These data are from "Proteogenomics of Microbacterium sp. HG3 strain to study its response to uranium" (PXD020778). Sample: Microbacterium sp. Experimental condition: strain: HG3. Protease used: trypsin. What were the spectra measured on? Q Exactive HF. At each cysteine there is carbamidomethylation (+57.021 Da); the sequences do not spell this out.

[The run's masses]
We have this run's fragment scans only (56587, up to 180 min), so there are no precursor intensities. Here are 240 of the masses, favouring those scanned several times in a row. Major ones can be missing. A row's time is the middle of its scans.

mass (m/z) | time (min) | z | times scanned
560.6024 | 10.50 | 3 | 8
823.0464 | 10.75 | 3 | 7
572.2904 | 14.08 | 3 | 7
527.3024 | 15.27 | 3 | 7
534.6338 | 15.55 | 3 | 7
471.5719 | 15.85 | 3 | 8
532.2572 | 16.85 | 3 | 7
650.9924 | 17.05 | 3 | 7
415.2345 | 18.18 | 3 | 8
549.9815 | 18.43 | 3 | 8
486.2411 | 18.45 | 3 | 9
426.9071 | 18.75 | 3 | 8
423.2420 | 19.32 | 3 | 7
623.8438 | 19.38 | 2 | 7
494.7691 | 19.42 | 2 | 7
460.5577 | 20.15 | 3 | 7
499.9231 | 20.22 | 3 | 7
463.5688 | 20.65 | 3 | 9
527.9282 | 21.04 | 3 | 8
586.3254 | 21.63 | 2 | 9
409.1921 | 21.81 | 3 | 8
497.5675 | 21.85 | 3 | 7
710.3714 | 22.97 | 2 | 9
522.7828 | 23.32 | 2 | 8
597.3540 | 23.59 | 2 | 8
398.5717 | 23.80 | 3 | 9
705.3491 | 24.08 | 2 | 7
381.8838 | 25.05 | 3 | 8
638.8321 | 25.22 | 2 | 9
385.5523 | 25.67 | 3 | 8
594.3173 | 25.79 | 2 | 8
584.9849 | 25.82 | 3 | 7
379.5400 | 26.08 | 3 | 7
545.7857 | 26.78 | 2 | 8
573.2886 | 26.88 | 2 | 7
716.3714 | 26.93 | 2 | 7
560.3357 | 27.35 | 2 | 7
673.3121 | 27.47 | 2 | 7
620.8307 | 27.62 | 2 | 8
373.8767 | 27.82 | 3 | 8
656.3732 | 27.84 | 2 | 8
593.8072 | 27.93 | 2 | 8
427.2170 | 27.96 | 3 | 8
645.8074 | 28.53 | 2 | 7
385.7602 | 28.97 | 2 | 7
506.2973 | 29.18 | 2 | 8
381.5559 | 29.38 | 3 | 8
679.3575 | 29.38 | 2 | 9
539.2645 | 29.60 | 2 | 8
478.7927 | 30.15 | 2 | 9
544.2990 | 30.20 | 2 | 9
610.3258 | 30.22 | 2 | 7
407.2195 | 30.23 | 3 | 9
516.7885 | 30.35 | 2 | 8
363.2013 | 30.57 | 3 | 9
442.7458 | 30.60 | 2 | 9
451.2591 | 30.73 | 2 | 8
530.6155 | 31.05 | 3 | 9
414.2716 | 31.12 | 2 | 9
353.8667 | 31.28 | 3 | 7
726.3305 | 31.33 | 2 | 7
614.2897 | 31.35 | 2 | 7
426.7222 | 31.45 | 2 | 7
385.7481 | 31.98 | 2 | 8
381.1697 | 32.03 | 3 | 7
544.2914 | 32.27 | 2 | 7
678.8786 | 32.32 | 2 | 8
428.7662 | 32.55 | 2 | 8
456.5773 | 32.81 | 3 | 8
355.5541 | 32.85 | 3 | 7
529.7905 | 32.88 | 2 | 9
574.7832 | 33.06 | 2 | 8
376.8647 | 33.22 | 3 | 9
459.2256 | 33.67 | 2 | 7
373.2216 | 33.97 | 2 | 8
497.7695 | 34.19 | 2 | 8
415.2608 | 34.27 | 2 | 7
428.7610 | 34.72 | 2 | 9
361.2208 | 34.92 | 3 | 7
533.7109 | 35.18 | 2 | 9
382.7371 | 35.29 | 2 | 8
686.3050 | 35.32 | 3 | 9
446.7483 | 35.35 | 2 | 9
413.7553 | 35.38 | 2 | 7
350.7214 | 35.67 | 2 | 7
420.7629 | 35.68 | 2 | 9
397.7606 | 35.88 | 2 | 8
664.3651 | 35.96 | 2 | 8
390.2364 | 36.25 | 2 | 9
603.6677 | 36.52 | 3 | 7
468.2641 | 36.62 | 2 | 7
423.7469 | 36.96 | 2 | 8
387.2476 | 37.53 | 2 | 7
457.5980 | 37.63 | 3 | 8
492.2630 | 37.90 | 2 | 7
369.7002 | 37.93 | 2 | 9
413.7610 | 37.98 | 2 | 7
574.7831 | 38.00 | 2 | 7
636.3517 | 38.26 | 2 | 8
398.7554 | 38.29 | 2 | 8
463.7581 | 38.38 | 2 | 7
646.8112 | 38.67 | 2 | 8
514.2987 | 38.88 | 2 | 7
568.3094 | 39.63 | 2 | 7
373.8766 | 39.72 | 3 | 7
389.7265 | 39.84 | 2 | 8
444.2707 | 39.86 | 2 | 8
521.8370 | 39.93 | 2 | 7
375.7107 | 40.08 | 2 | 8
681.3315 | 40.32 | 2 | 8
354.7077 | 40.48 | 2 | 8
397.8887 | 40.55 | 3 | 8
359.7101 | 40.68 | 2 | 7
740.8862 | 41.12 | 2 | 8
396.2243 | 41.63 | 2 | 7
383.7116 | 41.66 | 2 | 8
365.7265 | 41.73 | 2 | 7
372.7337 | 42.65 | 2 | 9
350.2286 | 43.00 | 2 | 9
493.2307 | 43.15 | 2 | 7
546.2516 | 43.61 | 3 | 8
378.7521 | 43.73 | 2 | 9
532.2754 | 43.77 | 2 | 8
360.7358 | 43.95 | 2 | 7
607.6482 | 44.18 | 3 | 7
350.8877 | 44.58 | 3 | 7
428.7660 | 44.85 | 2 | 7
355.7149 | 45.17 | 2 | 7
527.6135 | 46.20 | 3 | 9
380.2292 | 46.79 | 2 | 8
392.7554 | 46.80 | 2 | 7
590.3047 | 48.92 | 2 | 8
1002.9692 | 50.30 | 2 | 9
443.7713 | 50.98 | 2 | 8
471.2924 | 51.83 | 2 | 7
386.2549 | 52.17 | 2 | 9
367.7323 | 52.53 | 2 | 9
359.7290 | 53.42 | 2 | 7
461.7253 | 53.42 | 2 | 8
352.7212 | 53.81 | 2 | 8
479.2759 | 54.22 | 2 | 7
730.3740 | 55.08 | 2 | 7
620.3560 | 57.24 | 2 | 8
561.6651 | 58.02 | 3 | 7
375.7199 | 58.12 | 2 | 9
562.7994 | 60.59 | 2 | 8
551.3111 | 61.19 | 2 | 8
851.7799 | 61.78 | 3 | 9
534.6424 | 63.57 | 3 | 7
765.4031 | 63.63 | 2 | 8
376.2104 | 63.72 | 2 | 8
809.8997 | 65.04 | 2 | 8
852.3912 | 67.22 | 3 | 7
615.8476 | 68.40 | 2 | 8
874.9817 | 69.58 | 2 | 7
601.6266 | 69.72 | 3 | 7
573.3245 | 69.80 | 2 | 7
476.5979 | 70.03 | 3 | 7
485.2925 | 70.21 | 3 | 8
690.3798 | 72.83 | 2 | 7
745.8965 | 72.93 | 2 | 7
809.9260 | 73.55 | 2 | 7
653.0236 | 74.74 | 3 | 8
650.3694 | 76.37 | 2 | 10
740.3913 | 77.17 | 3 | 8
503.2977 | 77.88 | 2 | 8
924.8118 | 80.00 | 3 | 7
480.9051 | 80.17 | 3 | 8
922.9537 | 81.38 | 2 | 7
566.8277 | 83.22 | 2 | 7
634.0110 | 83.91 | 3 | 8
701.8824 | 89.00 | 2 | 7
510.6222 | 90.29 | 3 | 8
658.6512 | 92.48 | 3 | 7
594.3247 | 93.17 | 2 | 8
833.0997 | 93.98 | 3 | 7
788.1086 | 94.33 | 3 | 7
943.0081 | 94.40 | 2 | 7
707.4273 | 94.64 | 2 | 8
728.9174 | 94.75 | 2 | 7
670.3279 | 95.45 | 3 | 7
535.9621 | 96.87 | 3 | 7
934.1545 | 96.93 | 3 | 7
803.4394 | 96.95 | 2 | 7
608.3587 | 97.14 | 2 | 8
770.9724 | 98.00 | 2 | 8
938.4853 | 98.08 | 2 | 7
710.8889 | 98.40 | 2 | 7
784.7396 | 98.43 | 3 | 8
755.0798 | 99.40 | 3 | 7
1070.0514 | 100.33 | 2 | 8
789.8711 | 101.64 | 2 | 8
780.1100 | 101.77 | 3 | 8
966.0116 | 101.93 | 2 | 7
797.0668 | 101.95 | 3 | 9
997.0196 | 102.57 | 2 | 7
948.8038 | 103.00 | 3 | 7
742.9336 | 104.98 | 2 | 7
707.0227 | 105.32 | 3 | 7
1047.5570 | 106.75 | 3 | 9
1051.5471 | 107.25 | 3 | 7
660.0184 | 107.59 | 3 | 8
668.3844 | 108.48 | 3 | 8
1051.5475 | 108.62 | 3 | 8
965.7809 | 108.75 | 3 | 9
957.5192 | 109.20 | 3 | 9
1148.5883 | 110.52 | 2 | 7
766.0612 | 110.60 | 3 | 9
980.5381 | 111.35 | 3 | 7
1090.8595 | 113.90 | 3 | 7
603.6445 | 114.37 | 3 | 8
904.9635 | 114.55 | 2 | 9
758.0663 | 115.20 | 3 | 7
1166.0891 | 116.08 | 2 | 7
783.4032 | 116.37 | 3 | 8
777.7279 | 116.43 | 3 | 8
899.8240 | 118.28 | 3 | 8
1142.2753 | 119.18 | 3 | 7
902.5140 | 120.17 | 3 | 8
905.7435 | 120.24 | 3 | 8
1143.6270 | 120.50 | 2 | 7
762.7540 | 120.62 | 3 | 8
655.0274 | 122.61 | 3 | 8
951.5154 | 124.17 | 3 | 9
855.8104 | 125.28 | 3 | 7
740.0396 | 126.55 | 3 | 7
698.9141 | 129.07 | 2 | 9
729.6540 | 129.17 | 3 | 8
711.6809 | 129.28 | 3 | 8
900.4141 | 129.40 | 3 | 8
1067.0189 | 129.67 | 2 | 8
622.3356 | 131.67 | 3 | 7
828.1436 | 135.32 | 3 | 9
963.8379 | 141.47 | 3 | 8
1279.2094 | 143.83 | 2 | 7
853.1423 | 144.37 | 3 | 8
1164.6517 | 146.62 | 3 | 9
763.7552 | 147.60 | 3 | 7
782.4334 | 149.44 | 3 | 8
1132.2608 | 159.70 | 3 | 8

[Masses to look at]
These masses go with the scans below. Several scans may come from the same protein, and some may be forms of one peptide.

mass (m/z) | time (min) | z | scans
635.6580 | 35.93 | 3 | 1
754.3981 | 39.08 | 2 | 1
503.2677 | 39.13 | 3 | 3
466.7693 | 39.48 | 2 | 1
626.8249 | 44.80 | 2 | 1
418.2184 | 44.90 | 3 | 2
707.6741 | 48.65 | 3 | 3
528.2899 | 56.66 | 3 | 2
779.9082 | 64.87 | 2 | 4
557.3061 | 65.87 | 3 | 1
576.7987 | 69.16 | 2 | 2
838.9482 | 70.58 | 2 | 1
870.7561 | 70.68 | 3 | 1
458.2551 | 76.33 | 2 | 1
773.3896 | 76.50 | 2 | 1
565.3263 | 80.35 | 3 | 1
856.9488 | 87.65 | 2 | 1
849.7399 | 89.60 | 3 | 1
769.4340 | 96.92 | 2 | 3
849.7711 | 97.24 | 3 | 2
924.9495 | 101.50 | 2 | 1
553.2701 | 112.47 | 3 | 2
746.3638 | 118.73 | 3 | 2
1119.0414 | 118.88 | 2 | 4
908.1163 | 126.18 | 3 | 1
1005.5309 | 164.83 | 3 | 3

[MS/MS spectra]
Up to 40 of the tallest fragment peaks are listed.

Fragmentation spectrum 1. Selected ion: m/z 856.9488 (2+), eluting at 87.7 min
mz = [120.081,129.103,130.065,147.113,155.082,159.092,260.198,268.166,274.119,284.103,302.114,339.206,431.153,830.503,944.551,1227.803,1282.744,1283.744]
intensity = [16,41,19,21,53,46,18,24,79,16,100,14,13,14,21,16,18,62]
Explained peaks: y(1) at 147.113, y(2) at 260.198, y(8) at 830.503, y(9) at 944.551, y(13) at 1282.744, b(2) at 302.114, b(3) at 431.153, y(1)-H2O at 129.103, b(2)-H2O at 284.103, a(2) at 274.119, internal PG at 155.082, internal PGL at 268.166, internal PGLA at 339.206, immonium W at 159.092
Leading candidate: DWEPGLANGEALVTIK (very likely)

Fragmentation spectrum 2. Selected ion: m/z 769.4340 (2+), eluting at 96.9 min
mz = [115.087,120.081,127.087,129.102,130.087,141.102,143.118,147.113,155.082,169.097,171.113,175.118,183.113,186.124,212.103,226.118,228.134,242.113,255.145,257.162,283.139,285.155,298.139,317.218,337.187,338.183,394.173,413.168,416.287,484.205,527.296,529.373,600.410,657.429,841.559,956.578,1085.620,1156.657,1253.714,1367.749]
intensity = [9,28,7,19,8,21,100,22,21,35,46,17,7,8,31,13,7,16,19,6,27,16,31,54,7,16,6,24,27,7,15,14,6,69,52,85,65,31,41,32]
Explained peaks: y(1) at 147.113, y(3) at 317.218, y(4) at 416.287, y(5) at 529.373, y(6) at 600.410, y(7) at 657.429, y(9) at 841.559, y(10) at 956.578, y(11) at 1085.620, y(12) at 1156.657, y(13) at 1253.714, y(15) at 1367.749, b(2) at 171.113, b(3) at 228.134, b(4) at 285.155, y(1)-H2O at 129.102, y(1)-NH3 at 130.087, a(2) at 143.118, a(4) at 257.162, internal GP-CO at 127.087, internal PA-CO at 141.102, internal GP at 155.082, internal PA at 169.097, internal GGP at 212.103, internal GPA at 226.118, internal GGPA at 283.139, internal PAE at 298.139, internal PAED at 413.168, internal PAEDA at 484.205
Leading candidate: AVGGPAEDALGALVGLK (near certain)

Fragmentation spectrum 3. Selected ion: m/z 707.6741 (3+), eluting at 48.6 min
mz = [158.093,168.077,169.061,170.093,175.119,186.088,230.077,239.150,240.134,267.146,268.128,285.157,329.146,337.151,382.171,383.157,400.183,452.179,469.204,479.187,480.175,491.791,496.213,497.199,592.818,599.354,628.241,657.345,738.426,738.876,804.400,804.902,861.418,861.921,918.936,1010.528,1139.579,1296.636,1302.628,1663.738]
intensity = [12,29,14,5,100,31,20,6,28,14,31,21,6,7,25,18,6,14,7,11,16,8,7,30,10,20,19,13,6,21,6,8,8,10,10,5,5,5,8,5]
Explained peaks: y(1) at 175.119, y(5) at 599.354, y(8)++ at 491.791, y(10)++ at 592.818, y(11)++ at 657.345, y(12)++ at 738.876, y(13)++ at 804.400, y(14)++ at 861.418, y(15)++ at 918.936, b(2) at 186.088, b(3) at 285.157, b(4) at 400.183, y(6)-NH3 at 738.426, b(2)-H2O at 168.077, b(2)-NH3 at 169.061, b(3)-H2O at 267.146, b(3)-NH3 at 268.128, b(4)-H2O at 382.171, b(4)-NH3 at 383.157, b(5)-H2O at 496.213, b(5)-NH3 at 497.199, b(6)-NH3 at 628.241, a(2) at 158.093, internal DN at 230.077, internal VDN at 329.146, y(13)++ M+1 at 804.902, y(14)++ M+1 at 861.921
Leading candidate: QGVDNMYESDQVRPVLDR (near certain)

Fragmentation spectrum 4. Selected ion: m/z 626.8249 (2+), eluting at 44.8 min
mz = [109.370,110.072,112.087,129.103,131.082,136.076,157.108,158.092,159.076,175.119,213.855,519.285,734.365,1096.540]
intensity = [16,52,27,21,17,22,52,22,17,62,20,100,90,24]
Explained peaks: y(1) at 175.119, y(5) at 519.285, y(9) at 1096.540, b(5) at 734.365, y(1)-H2O at 157.108, y(1)-NH3 at 158.092, internal GT-CO at 131.082, internal GT at 159.076, immonium R-NH3 at 112.087, immonium Y at 136.076
Leading candidate: RYWIDVSGTR (very likely)

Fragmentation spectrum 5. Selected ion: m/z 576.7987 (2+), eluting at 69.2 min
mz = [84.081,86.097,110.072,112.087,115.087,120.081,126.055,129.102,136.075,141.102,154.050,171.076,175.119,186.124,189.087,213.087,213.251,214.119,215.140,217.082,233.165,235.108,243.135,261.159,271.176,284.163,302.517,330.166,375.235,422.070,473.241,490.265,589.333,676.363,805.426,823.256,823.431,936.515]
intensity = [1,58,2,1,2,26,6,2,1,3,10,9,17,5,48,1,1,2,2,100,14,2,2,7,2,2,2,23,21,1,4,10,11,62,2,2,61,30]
Explained peaks: y(1) at 175.119, y(3) at 375.235, y(4) at 490.265, y(5) at 589.333, y(6) at 676.363, y(7) at 823.431, y(8) at 936.515, b(2) at 217.082, b(3) at 330.166, y(2)-NH3 at 271.176, y(4)-NH3 at 473.241, y(7)-H2O at 805.426, a(2) at 189.087, internal EL-CO at 215.140, internal LF-CO at 233.165, internal FS at 235.108, internal EL at 243.135, internal LF at 261.159, immonium L/I at 86.097, immonium R-NH3 at 112.087, immonium F at 120.081
Leading candidate: SELFSVDSLR (near certain)

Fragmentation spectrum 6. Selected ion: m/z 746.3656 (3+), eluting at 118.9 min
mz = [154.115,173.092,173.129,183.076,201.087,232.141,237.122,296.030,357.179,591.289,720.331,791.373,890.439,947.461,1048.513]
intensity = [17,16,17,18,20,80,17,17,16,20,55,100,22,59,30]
Explained peaks: y(2) at 232.141, y(5) at 591.289, y(6) at 720.331, y(7) at 791.373, y(8) at 890.439, y(9) at 947.461, y(10) at 1048.513, b(2) at 201.087, b(2)-H2O at 183.076, a(2) at 173.092, internal DVAA at 357.179
Leading candidate: EAGFEVTDVAAVTGVAEMLDGR (very likely)

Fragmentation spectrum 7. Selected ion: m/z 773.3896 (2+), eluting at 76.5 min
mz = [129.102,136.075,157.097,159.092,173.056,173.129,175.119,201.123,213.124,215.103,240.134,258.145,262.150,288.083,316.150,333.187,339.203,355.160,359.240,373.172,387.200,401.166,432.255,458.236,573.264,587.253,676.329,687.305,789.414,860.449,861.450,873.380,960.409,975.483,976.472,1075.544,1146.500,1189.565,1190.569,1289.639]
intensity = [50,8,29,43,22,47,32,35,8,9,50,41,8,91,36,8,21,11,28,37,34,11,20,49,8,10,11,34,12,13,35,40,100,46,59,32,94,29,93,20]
Explained peaks: y(1) at 175.119, y(2) at 262.150, y(3) at 333.187, y(4) at 432.255, y(6) at 676.329, y(7) at 789.414, y(8) at 860.449, y(9) at 975.483, y(11) at 1189.565, b(2) at 157.097, b(3) at 258.145, b(3)-H2O at 240.134, b(4)-H2O at 339.203, a(2) at 129.102, internal TVD at 316.150, internal DVAS at 373.172
Leading candidate: GVTVDVDALEDVASR (near certain)
Further peaks fit a co-eluting peptide: GDDIWSWNDAPRD, 2+, precursor 773.83. Ions: b(2) at 173.056, b(3) at 288.083, y(3) at 387.200, b(4) at 401.166, y(4) at 458.236, y(5) at 573.264, y(6) at 687.305, y(7) at 873.380, y(8) at 960.409, y(9) at 1146.500

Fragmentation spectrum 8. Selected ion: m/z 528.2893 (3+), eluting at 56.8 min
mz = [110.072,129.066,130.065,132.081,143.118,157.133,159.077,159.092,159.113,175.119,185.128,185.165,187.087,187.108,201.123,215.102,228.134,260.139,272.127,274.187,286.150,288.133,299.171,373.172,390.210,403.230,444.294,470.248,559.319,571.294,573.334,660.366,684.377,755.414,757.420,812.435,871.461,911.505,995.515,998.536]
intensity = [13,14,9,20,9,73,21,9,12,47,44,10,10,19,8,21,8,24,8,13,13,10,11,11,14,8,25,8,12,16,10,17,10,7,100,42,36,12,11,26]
Explained peaks: y(1) at 175.119, y(4) at 470.248, y(5) at 571.294, y(5)++ at 286.150, y(6) at 684.377, y(7) at 755.414, y(8) at 812.435, y(9) at 911.505, y(10) at 998.536, b(2) at 159.077, b(4) at 373.172, internal VGA at 228.134, immonium H at 110.072
Leading candidate: TGVDVISVGALTHSAR (near certain)

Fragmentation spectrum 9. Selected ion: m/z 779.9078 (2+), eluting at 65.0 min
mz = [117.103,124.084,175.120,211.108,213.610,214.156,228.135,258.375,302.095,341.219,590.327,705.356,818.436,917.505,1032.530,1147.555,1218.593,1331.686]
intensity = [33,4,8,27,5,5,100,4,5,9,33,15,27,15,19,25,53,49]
Explained peaks: y(1) at 175.120, y(6) at 590.327, y(7) at 705.356, y(8) at 818.436, y(9) at 917.505, y(10) at 1032.530, y(11) at 1147.555, y(12) at 1218.593, y(13) at 1331.686, b(2) at 228.135, b(3) at 341.219, b(2)-NH3 at 211.108
Leading candidate: VQIADDVIDGSISAR (very likely)

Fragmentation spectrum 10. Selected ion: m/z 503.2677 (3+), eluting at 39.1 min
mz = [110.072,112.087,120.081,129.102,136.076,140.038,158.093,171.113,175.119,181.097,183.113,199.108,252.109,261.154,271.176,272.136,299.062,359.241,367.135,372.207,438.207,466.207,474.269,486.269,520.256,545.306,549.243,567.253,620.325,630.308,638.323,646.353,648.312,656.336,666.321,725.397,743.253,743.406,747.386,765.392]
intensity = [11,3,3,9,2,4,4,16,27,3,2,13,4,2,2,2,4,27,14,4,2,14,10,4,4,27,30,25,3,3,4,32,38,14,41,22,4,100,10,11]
Explained peaks: y(1) at 175.119, y(3) at 359.241, y(4) at 474.269, y(5) at 545.306, y(6) at 646.353, y(7) at 743.406, y(7)++ at 372.207, b(3) at 252.109, b(4) at 367.135, b(5) at 466.207, b(6) at 567.253, b(7) at 666.321, b(8) at 765.392, y(1)-NH3 at 158.093, y(2)-NH3 at 271.176, y(7)-H2O at 725.397, b(6)-H2O at 549.243, b(7)-H2O at 648.312, b(8)-H2O at 747.386, a(7) at 638.323, internal PT-CO at 171.113, internal PT-H2O at 181.097, internal PT at 199.108, immonium H at 110.072, immonium R-NH3 at 112.087
Leading candidate: GGHDVTVVPTADALR (near certain)

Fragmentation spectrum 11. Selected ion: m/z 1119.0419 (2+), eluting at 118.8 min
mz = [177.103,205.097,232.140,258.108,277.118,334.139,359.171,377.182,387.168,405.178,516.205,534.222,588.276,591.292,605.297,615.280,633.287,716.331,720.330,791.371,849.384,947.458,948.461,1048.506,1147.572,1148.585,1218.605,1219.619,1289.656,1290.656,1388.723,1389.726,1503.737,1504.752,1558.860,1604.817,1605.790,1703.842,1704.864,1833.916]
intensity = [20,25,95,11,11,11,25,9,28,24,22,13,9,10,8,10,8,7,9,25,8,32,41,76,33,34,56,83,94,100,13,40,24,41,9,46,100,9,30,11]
Same neutral mass as scan 6, in a different charge state and at about the same time. Recurring here: that scan's y(2), y(5), y(6), y(7), y(9) and y(10).
Explained peaks: y(2) at 232.140, y(5) at 591.292, y(6) at 720.330, y(7) at 791.371, y(9) at 947.458, y(10) at 1048.506, y(11) at 1147.572, y(12) at 1218.605, y(13) at 1289.656, y(14) at 1388.723, y(15) at 1503.737, y(16) at 1604.817, y(17) at 1703.842, b(3) at 258.108, b(4) at 405.178, b(5) at 534.222, b(6) at 633.287, b(4)-H2O at 387.168, b(5)-H2O at 516.205, b(6)-H2O at 615.280, b(7)-H2O at 716.331, a(4) at 377.182, a(6) at 605.297, internal GF-CO at 177.103, internal GF at 205.097, internal FE at 277.118, internal GFE at 334.139, y(11) M+1 at 1148.585, y(13) M+1 at 1290.656, y(15) M+1 at 1504.752
Leading candidate: EAGFEVTDVAAVTGVAEMLDGR (near certain)

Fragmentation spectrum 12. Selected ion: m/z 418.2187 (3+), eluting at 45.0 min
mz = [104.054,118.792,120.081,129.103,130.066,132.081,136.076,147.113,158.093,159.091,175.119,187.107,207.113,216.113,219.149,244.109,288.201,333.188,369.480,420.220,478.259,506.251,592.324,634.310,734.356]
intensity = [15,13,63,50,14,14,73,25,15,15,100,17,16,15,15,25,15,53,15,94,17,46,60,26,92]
Explained peaks: y(1) at 175.119, y(3) at 333.188, y(4) at 420.220, y(6) at 634.310, b(3) at 506.251, b(5) at 734.356, y(1)-NH3 at 158.093, a(3) at 478.259, internal VS at 187.107, immonium Y at 136.076, immonium W at 159.091
Leading candidate: RYWIDVSGTR (near certain)

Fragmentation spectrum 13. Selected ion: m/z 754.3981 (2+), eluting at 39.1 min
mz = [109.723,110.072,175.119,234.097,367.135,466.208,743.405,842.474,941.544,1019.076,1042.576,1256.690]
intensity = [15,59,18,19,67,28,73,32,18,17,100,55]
The same neutral mass as scan 10, in a different charge state and at about the same time. The peaks in common include that scan's b(4), b(5), y(1) and y(7).
Explained peaks: y(1) at 175.119, y(7) at 743.405, y(8) at 842.474, y(9) at 941.544, y(10) at 1042.576, y(12) at 1256.690, b(4) at 367.135, b(5) at 466.208, b(3)-H2O at 234.097, immonium H at 110.072
Leading candidate: GGHDVTVVPTADALR (near certain)

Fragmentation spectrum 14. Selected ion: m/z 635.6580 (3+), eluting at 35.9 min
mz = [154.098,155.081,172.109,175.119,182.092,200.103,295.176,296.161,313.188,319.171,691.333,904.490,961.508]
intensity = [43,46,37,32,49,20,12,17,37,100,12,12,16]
Explained peaks: y(1) at 175.119, y(3) at 319.171, y(7) at 691.333, b(2) at 200.103, b(3) at 313.188, b(2)-H2O at 182.092, b(3)-H2O at 295.176, b(3)-NH3 at 296.161, a(2) at 172.109
Leading candidate: QALFIANRDGQGVTDGSR (very likely)

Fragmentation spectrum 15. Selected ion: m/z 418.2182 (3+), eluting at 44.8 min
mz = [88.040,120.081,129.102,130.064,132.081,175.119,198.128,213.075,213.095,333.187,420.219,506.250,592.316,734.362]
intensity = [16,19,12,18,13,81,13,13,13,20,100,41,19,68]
Same precursor as scan 12 and at about the same time. Shared peaks include scan 12's b(3), b(5), y(1), y(3) and y(4).
Explained peaks: y(1) at 175.119, y(3) at 333.187, y(4) at 420.219, b(3) at 506.250, b(5) at 734.362, immonium D at 88.040
Leading candidate: RYWIDVSGTR (near certain)

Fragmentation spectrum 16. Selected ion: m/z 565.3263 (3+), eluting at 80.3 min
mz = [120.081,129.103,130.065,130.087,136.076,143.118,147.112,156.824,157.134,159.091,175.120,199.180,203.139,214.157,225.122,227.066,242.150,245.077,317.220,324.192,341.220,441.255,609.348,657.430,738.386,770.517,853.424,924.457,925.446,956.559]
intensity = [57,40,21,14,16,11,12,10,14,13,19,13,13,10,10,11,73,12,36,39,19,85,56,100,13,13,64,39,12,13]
Relative to scan 2, the neutral mass is about 156.10 Da heavier. Recurring here: scan 2's y(1), y(3), y(7) and y(10). Moved by the same mass: scan 2's b(4) to 441.255 (b(5) here).
Explained peaks: y(1) at 147.112, y(3) at 317.220, y(7) at 657.430, y(8) at 770.517, y(10) at 956.559, b(5) at 441.255, b(7) at 609.348, b(8) at 738.386, b(9) at 853.424, b(10) at 924.457, y(1)-H2O at 129.103, y(1)-NH3 at 130.087, internal ED-H2O at 227.066, internal ALG at 242.150, internal ED at 245.077, internal GALV at 341.220
Leading candidate: RAVGGPAEDALGALVGLK (very likely)

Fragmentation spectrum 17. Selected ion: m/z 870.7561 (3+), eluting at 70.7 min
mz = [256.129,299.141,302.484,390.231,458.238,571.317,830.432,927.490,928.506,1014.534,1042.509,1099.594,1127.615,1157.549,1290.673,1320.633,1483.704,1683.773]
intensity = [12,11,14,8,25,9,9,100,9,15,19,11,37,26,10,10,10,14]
Explained peaks: y(4) at 458.238, y(5) at 571.317, y(8) at 830.432, y(9) at 927.490, y(10) at 1042.509, y(11) at 1157.549, y(12) at 1320.633, b(10) at 1014.534, b(11) at 1127.615, b(12) at 1290.673, b(15) at 1683.773, b(3)-H2O at 256.129
Leading candidate: ATTLADGRDLIYYDDPGTTLGPER (very likely)

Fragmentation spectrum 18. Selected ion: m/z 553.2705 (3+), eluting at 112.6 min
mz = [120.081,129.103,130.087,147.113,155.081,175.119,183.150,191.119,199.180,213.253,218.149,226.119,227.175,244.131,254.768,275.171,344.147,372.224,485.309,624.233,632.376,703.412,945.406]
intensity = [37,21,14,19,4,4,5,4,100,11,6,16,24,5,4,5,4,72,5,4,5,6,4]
Explained peaks: nothing assigned
Leading candidate: no peptide assigned

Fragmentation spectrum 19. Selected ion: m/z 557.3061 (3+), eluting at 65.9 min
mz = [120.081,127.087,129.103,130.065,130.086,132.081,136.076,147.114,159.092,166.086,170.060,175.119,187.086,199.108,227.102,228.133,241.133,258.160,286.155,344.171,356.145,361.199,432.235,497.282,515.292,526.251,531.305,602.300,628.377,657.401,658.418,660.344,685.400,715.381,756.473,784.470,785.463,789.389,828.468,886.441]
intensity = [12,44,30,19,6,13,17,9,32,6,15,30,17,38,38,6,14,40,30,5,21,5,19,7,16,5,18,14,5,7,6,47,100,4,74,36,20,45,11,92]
Explained peaks: y(1) at 175.119, y(2) at 361.199, y(3) at 432.235, y(4) at 531.305, y(5) at 660.344, y(6) at 789.389, y(7) at 886.441, b(2) at 258.160, b(5) at 515.292, b(6) at 628.377, b(7) at 685.400, b(8) at 784.470, y(2)-NH3 at 344.171, b(2)-NH3 at 241.133, b(5)-H2O at 497.282, a(7) at 657.401, a(8) at 756.473, internal PE-CO at 199.108, internal PE at 227.102, internal PEE at 356.145, internal PEEVA at 526.251, immonium W at 159.092
Leading candidate: RTGLSIGVPEEVAWR (near certain)

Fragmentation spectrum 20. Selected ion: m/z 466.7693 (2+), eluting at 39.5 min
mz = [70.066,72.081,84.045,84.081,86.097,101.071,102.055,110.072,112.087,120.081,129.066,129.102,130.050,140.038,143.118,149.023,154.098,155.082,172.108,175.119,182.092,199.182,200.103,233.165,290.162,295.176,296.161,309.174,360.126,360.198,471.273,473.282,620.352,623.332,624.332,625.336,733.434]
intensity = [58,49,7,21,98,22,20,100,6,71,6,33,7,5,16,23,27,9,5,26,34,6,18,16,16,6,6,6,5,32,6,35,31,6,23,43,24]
Explained peaks: y(1) at 175.119, y(3) at 360.198, y(4) at 473.282, y(5) at 620.352, y(6) at 733.434, b(2) at 200.103, b(2)-H2O at 182.092, b(3)-H2O at 295.176, b(3)-NH3 at 296.161, a(1) at 101.071, a(2) at 172.108, immonium Q-NH3 at 84.045, immonium L/I at 86.097, immonium R-NH3 at 112.087, immonium F at 120.081
Leading candidate: QALFIANR (near certain)

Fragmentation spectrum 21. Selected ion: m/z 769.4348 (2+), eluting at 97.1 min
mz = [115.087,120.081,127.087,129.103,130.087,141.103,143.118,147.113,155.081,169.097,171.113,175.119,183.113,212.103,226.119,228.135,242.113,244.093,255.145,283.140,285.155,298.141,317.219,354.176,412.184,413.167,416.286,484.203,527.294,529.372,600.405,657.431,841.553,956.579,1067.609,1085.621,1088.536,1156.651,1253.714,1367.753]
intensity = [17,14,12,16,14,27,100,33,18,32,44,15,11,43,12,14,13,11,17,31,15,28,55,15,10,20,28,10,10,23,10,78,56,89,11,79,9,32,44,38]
The same precursor as scan 2 and at about the same time. Shared peaks include that scan's y(6), y(7), y(9), y(10), y(11), y(12), y(13) and y(15).
Explained peaks: y(1) at 147.113, y(3) at 317.219, y(4) at 416.286, y(5) at 529.372, y(6) at 600.405, y(7) at 657.431, y(9) at 841.553, y(10) at 956.579, y(11) at 1085.621, y(12) at 1156.651, y(13) at 1253.714, y(15) at 1367.753, b(2) at 171.113, b(3) at 228.135, b(4) at 285.155, y(1)-H2O at 129.103, y(1)-NH3 at 130.087, y(11)-H2O at 1067.609, a(2) at 143.118, internal GP-CO at 127.087, internal PA-CO at 141.103, internal GP at 155.081, internal PA at 169.097, internal GGP at 212.103, internal GPA at 226.119, internal GGPA at 283.140, internal PAE at 298.141, internal PAED at 413.167, internal PAEDA at 484.203
Leading candidate: AVGGPAEDALGALVGLK (near certain)

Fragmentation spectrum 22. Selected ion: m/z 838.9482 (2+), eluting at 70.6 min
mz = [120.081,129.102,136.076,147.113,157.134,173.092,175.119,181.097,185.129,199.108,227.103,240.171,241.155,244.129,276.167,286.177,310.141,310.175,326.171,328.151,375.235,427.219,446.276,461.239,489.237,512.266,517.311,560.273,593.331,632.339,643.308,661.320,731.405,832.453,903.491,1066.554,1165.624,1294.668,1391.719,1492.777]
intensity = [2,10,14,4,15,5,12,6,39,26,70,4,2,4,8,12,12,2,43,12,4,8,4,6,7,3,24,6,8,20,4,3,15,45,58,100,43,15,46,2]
Explained peaks: y(1) at 175.119, y(3) at 375.235, y(4) at 446.276, y(5) at 517.311, y(6) at 632.339, y(7) at 731.405, y(8) at 832.453, y(9) at 903.491, y(10) at 1066.554, y(11) at 1165.624, y(12) at 1294.668, y(13) at 1391.719, y(14) at 1492.777, b(2) at 185.129, b(3) at 286.177, b(6)-H2O at 593.331, a(2) at 157.134, internal AT at 173.092, internal TP-H2O at 181.097, internal TP at 199.108, internal PE at 227.103, internal TPE-H2O at 310.141, internal PEV at 326.171, internal TPE at 328.151, internal TPEV at 427.219, internal PEVY at 489.237, internal PEVYA at 560.273, internal PEVYAT at 661.320, immonium Y at 136.076
Leading candidate: LATPEVYATVDAASLR (near certain)

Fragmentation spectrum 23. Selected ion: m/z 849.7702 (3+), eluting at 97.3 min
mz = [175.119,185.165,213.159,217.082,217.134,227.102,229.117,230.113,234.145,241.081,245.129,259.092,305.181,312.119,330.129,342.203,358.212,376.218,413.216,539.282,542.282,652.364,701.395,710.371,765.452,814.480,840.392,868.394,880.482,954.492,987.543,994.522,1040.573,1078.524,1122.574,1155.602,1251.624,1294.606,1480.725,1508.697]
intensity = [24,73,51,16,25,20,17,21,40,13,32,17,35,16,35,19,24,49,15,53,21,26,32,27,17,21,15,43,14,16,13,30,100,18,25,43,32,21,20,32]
Explained peaks: y(2) at 234.145, y(3) at 305.181, y(4) at 376.218, y(5) at 539.282, y(6) at 652.364, y(7) at 765.452, y(8) at 880.482, y(9) at 994.522, y(10) at 1122.574, y(11) at 1251.624, y(13) at 1480.725, b(2) at 213.159, b(3) at 342.203, b(5) at 542.282, b(7) at 710.371, b(9) at 954.492, y(4)-H2O at 358.212, a(2) at 185.165, internal PF-CO at 217.134, internal VE at 229.117, internal TQ at 230.113, internal EE-H2O at 241.081, internal PF at 245.129, internal EE at 259.092, internal EEA-H2O at 312.119, internal EEA at 330.129, internal PAPF at 413.216
Leading candidate: LVEEAPAPFLTQEQNDLLYAASK (near certain)
Further peaks fit a co-eluting peptide: TDRYFNAPLSEVDPEIAQVLDR, 3+, precursor 850.09. Ions: y(1) at 175.119, b(2) at 217.082, y(6) at 701.395, y(7) at 814.480, b(7) at 868.394, y(9) at 1040.573, b(9) at 1078.524, y(10) at 1155.602, b(11) at 1294.606, b(13) at 1508.697

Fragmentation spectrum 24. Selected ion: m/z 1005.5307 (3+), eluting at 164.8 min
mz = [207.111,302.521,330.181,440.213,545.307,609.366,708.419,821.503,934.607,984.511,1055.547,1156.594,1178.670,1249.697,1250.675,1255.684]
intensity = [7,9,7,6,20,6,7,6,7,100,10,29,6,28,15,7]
Explained peaks: y(5) at 545.307, y(10) at 984.511, y(11) at 1055.547, y(12) at 1156.594, y(13) at 1255.684, b(7) at 708.419, b(8) at 821.503, b(9) at 934.607, b(11) at 1178.670, b(12) at 1249.697, internal PGAVD at 440.213
Leading candidate: VPGDILIILDEAYAEFVTAPGAVDGLAER (very likely)

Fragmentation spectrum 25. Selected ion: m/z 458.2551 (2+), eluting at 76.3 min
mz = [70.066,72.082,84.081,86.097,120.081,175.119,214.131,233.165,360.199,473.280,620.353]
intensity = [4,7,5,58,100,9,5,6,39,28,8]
Against scan 20, the neutral mass is about 17.03 Da lighter. The peaks in common include that scan's y(1), y(3), y(4) and y(5).
Explained peaks: y(1) at 175.119, y(3) at 360.199, y(4) at 473.280, y(5) at 620.353, immonium L/I at 86.097, immonium F at 120.081
Leading candidate: (-17.03)-QALFIANR (near certain)

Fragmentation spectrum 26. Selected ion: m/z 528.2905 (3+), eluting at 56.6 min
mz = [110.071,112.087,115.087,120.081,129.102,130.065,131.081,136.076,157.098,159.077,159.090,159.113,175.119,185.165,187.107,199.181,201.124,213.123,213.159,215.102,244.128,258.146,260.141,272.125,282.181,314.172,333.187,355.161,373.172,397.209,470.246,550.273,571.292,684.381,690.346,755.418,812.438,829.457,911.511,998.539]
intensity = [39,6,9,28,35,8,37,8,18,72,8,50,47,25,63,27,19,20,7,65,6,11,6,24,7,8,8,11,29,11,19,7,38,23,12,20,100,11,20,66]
The same precursor as scan 8 and at about the same time. Recurring here: scan 8's y(1), y(4), y(5), y(6), y(7), y(8), y(9) and y(10).
Explained peaks: y(1) at 175.119, y(3) at 333.187, y(4) at 470.246, y(5) at 571.292, y(6) at 684.381, y(7) at 755.418, y(8) at 812.438, y(9) at 911.511, y(10) at 998.539, b(2) at 159.077, b(3) at 258.146, b(4) at 373.172, b(4)-H2O at 355.161, a(2) at 131.081, internal GV-CO at 129.102, internal GV at 157.098, internal SV-CO at 159.113, internal VI-CO at 185.165, internal SV at 187.107, internal IS at 201.124, internal VI at 213.159, internal VD at 215.102, internal SVG at 244.128, internal GVD at 272.125, internal VDV at 314.172, immonium H at 110.071, immonium R-NH3 at 112.087
Leading candidate: TGVDVISVGALTHSAR (near certain)

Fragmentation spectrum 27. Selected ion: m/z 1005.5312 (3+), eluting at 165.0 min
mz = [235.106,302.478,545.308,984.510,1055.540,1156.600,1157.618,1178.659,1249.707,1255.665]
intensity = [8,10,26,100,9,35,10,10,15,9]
The same precursor as scan 24 and at about the same time. The peaks in common include scan 24's b(11), b(12), y(5), y(10), y(11), y(12) and y(13).
Explained peaks: y(5) at 545.308, y(10) at 984.510, y(11) at 1055.540, y(12) at 1156.600, y(13) at 1255.665, b(11) at 1178.659, b(12) at 1249.707, internal AY at 235.106
Leading candidate: VPGDILIILDEAYAEFVTAPGAVDGLAER (very likely)

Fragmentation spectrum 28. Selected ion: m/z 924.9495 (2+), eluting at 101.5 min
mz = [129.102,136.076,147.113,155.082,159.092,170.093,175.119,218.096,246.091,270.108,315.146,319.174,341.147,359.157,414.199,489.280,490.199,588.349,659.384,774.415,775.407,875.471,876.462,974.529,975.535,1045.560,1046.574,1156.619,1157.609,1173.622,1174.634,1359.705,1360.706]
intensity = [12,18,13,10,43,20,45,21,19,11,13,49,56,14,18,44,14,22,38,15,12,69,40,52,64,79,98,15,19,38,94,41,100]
Explained peaks: y(1) at 175.119, y(3) at 319.174, y(5) at 489.280, y(6) at 588.349, y(7) at 659.384, y(8) at 774.415, y(9) at 875.471, y(10) at 974.529, y(11) at 1045.560, y(12) at 1173.622, y(13) at 1359.705, b(4) at 359.157, b(5) at 490.199, b(3)-H2O at 270.108, b(4)-H2O at 341.147, internal WQ at 315.146, immonium W at 159.092, y(10) M+1 at 975.535
Leading candidate: EASAMWQAVTDAVGISGR (near certain)

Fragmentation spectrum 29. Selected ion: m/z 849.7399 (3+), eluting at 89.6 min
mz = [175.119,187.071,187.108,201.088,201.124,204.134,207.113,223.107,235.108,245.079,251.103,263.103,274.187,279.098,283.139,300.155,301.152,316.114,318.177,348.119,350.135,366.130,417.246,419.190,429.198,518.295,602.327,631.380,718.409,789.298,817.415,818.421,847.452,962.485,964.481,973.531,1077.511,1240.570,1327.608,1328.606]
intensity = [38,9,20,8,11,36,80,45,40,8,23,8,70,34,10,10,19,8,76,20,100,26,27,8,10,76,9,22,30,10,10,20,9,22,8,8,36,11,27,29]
Explained peaks: y(2) at 204.134, y(3) at 318.177, y(4) at 417.246, y(5) at 518.295, y(6) at 631.380, y(7) at 718.409, y(8) at 847.452, y(9) at 962.485, y(10) at 1077.511, y(11) at 1240.570, y(12) at 1327.608, b(2) at 279.098, b(3) at 366.130, y(2)-NH3 at 187.108, y(3)-NH3 at 301.152, b(3)-H2O at 348.119, a(2) at 251.103, internal DA at 187.071, internal AE at 201.088, internal IS at 201.124, internal DE at 245.079, internal LDA at 300.155, internal DAE at 316.114, internal LDAE at 429.198, y(12) M+1 at 1328.606
Leading candidate: YDSVGGVLDAEISYDDESITVNGK with an M+1 precursor (very likely)

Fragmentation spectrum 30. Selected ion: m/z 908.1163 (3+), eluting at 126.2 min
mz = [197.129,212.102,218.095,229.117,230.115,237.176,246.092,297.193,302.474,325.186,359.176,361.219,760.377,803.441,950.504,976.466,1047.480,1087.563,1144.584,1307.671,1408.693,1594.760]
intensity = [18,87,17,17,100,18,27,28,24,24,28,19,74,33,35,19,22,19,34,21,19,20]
Explained peaks: y(3) at 361.219, y(8) at 803.441, y(9) at 950.504, y(10) at 1087.563, y(11) at 1144.584, y(13) at 1408.693, y(15) at 1594.760, y(18)++ at 976.466, b(3) at 230.115, b(3)-H2O at 212.102, b(4)-H2O at 325.186, internal DL at 229.117
Leading candidate: GATLSDLLDELGETYGHFASGQVSVR (very likely)

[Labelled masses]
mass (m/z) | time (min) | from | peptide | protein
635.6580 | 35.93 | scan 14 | QALFIANRDGQGVTDGSR | Zinc-dependent metalloprotease (A0AAJ5SHG7)
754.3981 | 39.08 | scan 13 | GGHDVTVVPTADALR | -
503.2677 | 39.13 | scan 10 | GGHDVTVVPTADALR | -
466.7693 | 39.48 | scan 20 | QALFIANR | Zinc-dependent metalloprotease (A0AAJ5SHG7)
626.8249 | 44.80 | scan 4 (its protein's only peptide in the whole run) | RYWIDVSGTR | GNAT family N-acetyltransferase (A0ACD4B6T6) (rests on one peptide)
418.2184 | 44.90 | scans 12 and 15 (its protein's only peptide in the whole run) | RYWIDVSGTR | GNAT family N-acetyltransferase (A0ACD4B6T6) (rests on one peptide)
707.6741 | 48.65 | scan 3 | QGVDNMYESDQVRPVLDR | -
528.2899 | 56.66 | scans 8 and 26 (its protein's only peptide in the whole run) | TGVDVISVGALTHSAR | nadC (rests on one peptide)
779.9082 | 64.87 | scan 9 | VQIADDVIDGSISAR | atpH
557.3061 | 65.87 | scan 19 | RTGLSIGVPEEVAWR | -
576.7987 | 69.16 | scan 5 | SELFSVDSLR | -
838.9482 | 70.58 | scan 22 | LATPEVYATVDAASLR | -
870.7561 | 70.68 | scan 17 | ATTLADGRDLIYYDDPGTTLGPER | -
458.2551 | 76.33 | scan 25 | (-17.03)-QALFIANR | Zinc-dependent metalloprotease (A0AAJ5SHG7)
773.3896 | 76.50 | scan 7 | GVTVDVDALEDVASR | Zinc-dependent metalloprotease (A0AAJ5SHG7)
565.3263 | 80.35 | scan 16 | RAVGGPAEDALGALVGLK | Zinc-dependent metalloprotease (A0AAJ5SHG7)
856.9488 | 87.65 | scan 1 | DWEPGLANGEALVTIK | -
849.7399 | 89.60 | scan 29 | YDSVGGVLDAEISYDDESITVNGK with an M+1 precursor | -
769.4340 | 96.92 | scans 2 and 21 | AVGGPAEDALGALVGLK | Zinc-dependent metalloprotease (A0AAJ5SHG7)
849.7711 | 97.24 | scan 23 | LVEEAPAPFLTQEQNDLLYAASK | -
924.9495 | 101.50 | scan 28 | EASAMWQAVTDAVGISGR | Zinc-dependent metalloprotease (A0AAJ5SHG7)
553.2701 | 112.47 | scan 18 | unknown | -
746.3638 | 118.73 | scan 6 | EAGFEVTDVAAVTGVAEMLDGR | -
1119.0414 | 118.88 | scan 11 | EAGFEVTDVAAVTGVAEMLDGR | -
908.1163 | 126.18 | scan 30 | GATLSDLLDELGETYGHFASGQVSVR | -
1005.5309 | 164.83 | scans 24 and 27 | VPGDILIILDEAYAEFVTAPGAVDGLAER | -

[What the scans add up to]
- Scans 2, 7, 14, 16, 20, 21, 25 and 28: 6 peptides of Zinc-dependent metalloprotease (PWF71_10885, A0AAJ5SHG7, Microbacterium maritypicum). These scans cover residues 71-88, 264-278, 347-364 and 372-389 of its 469 residues.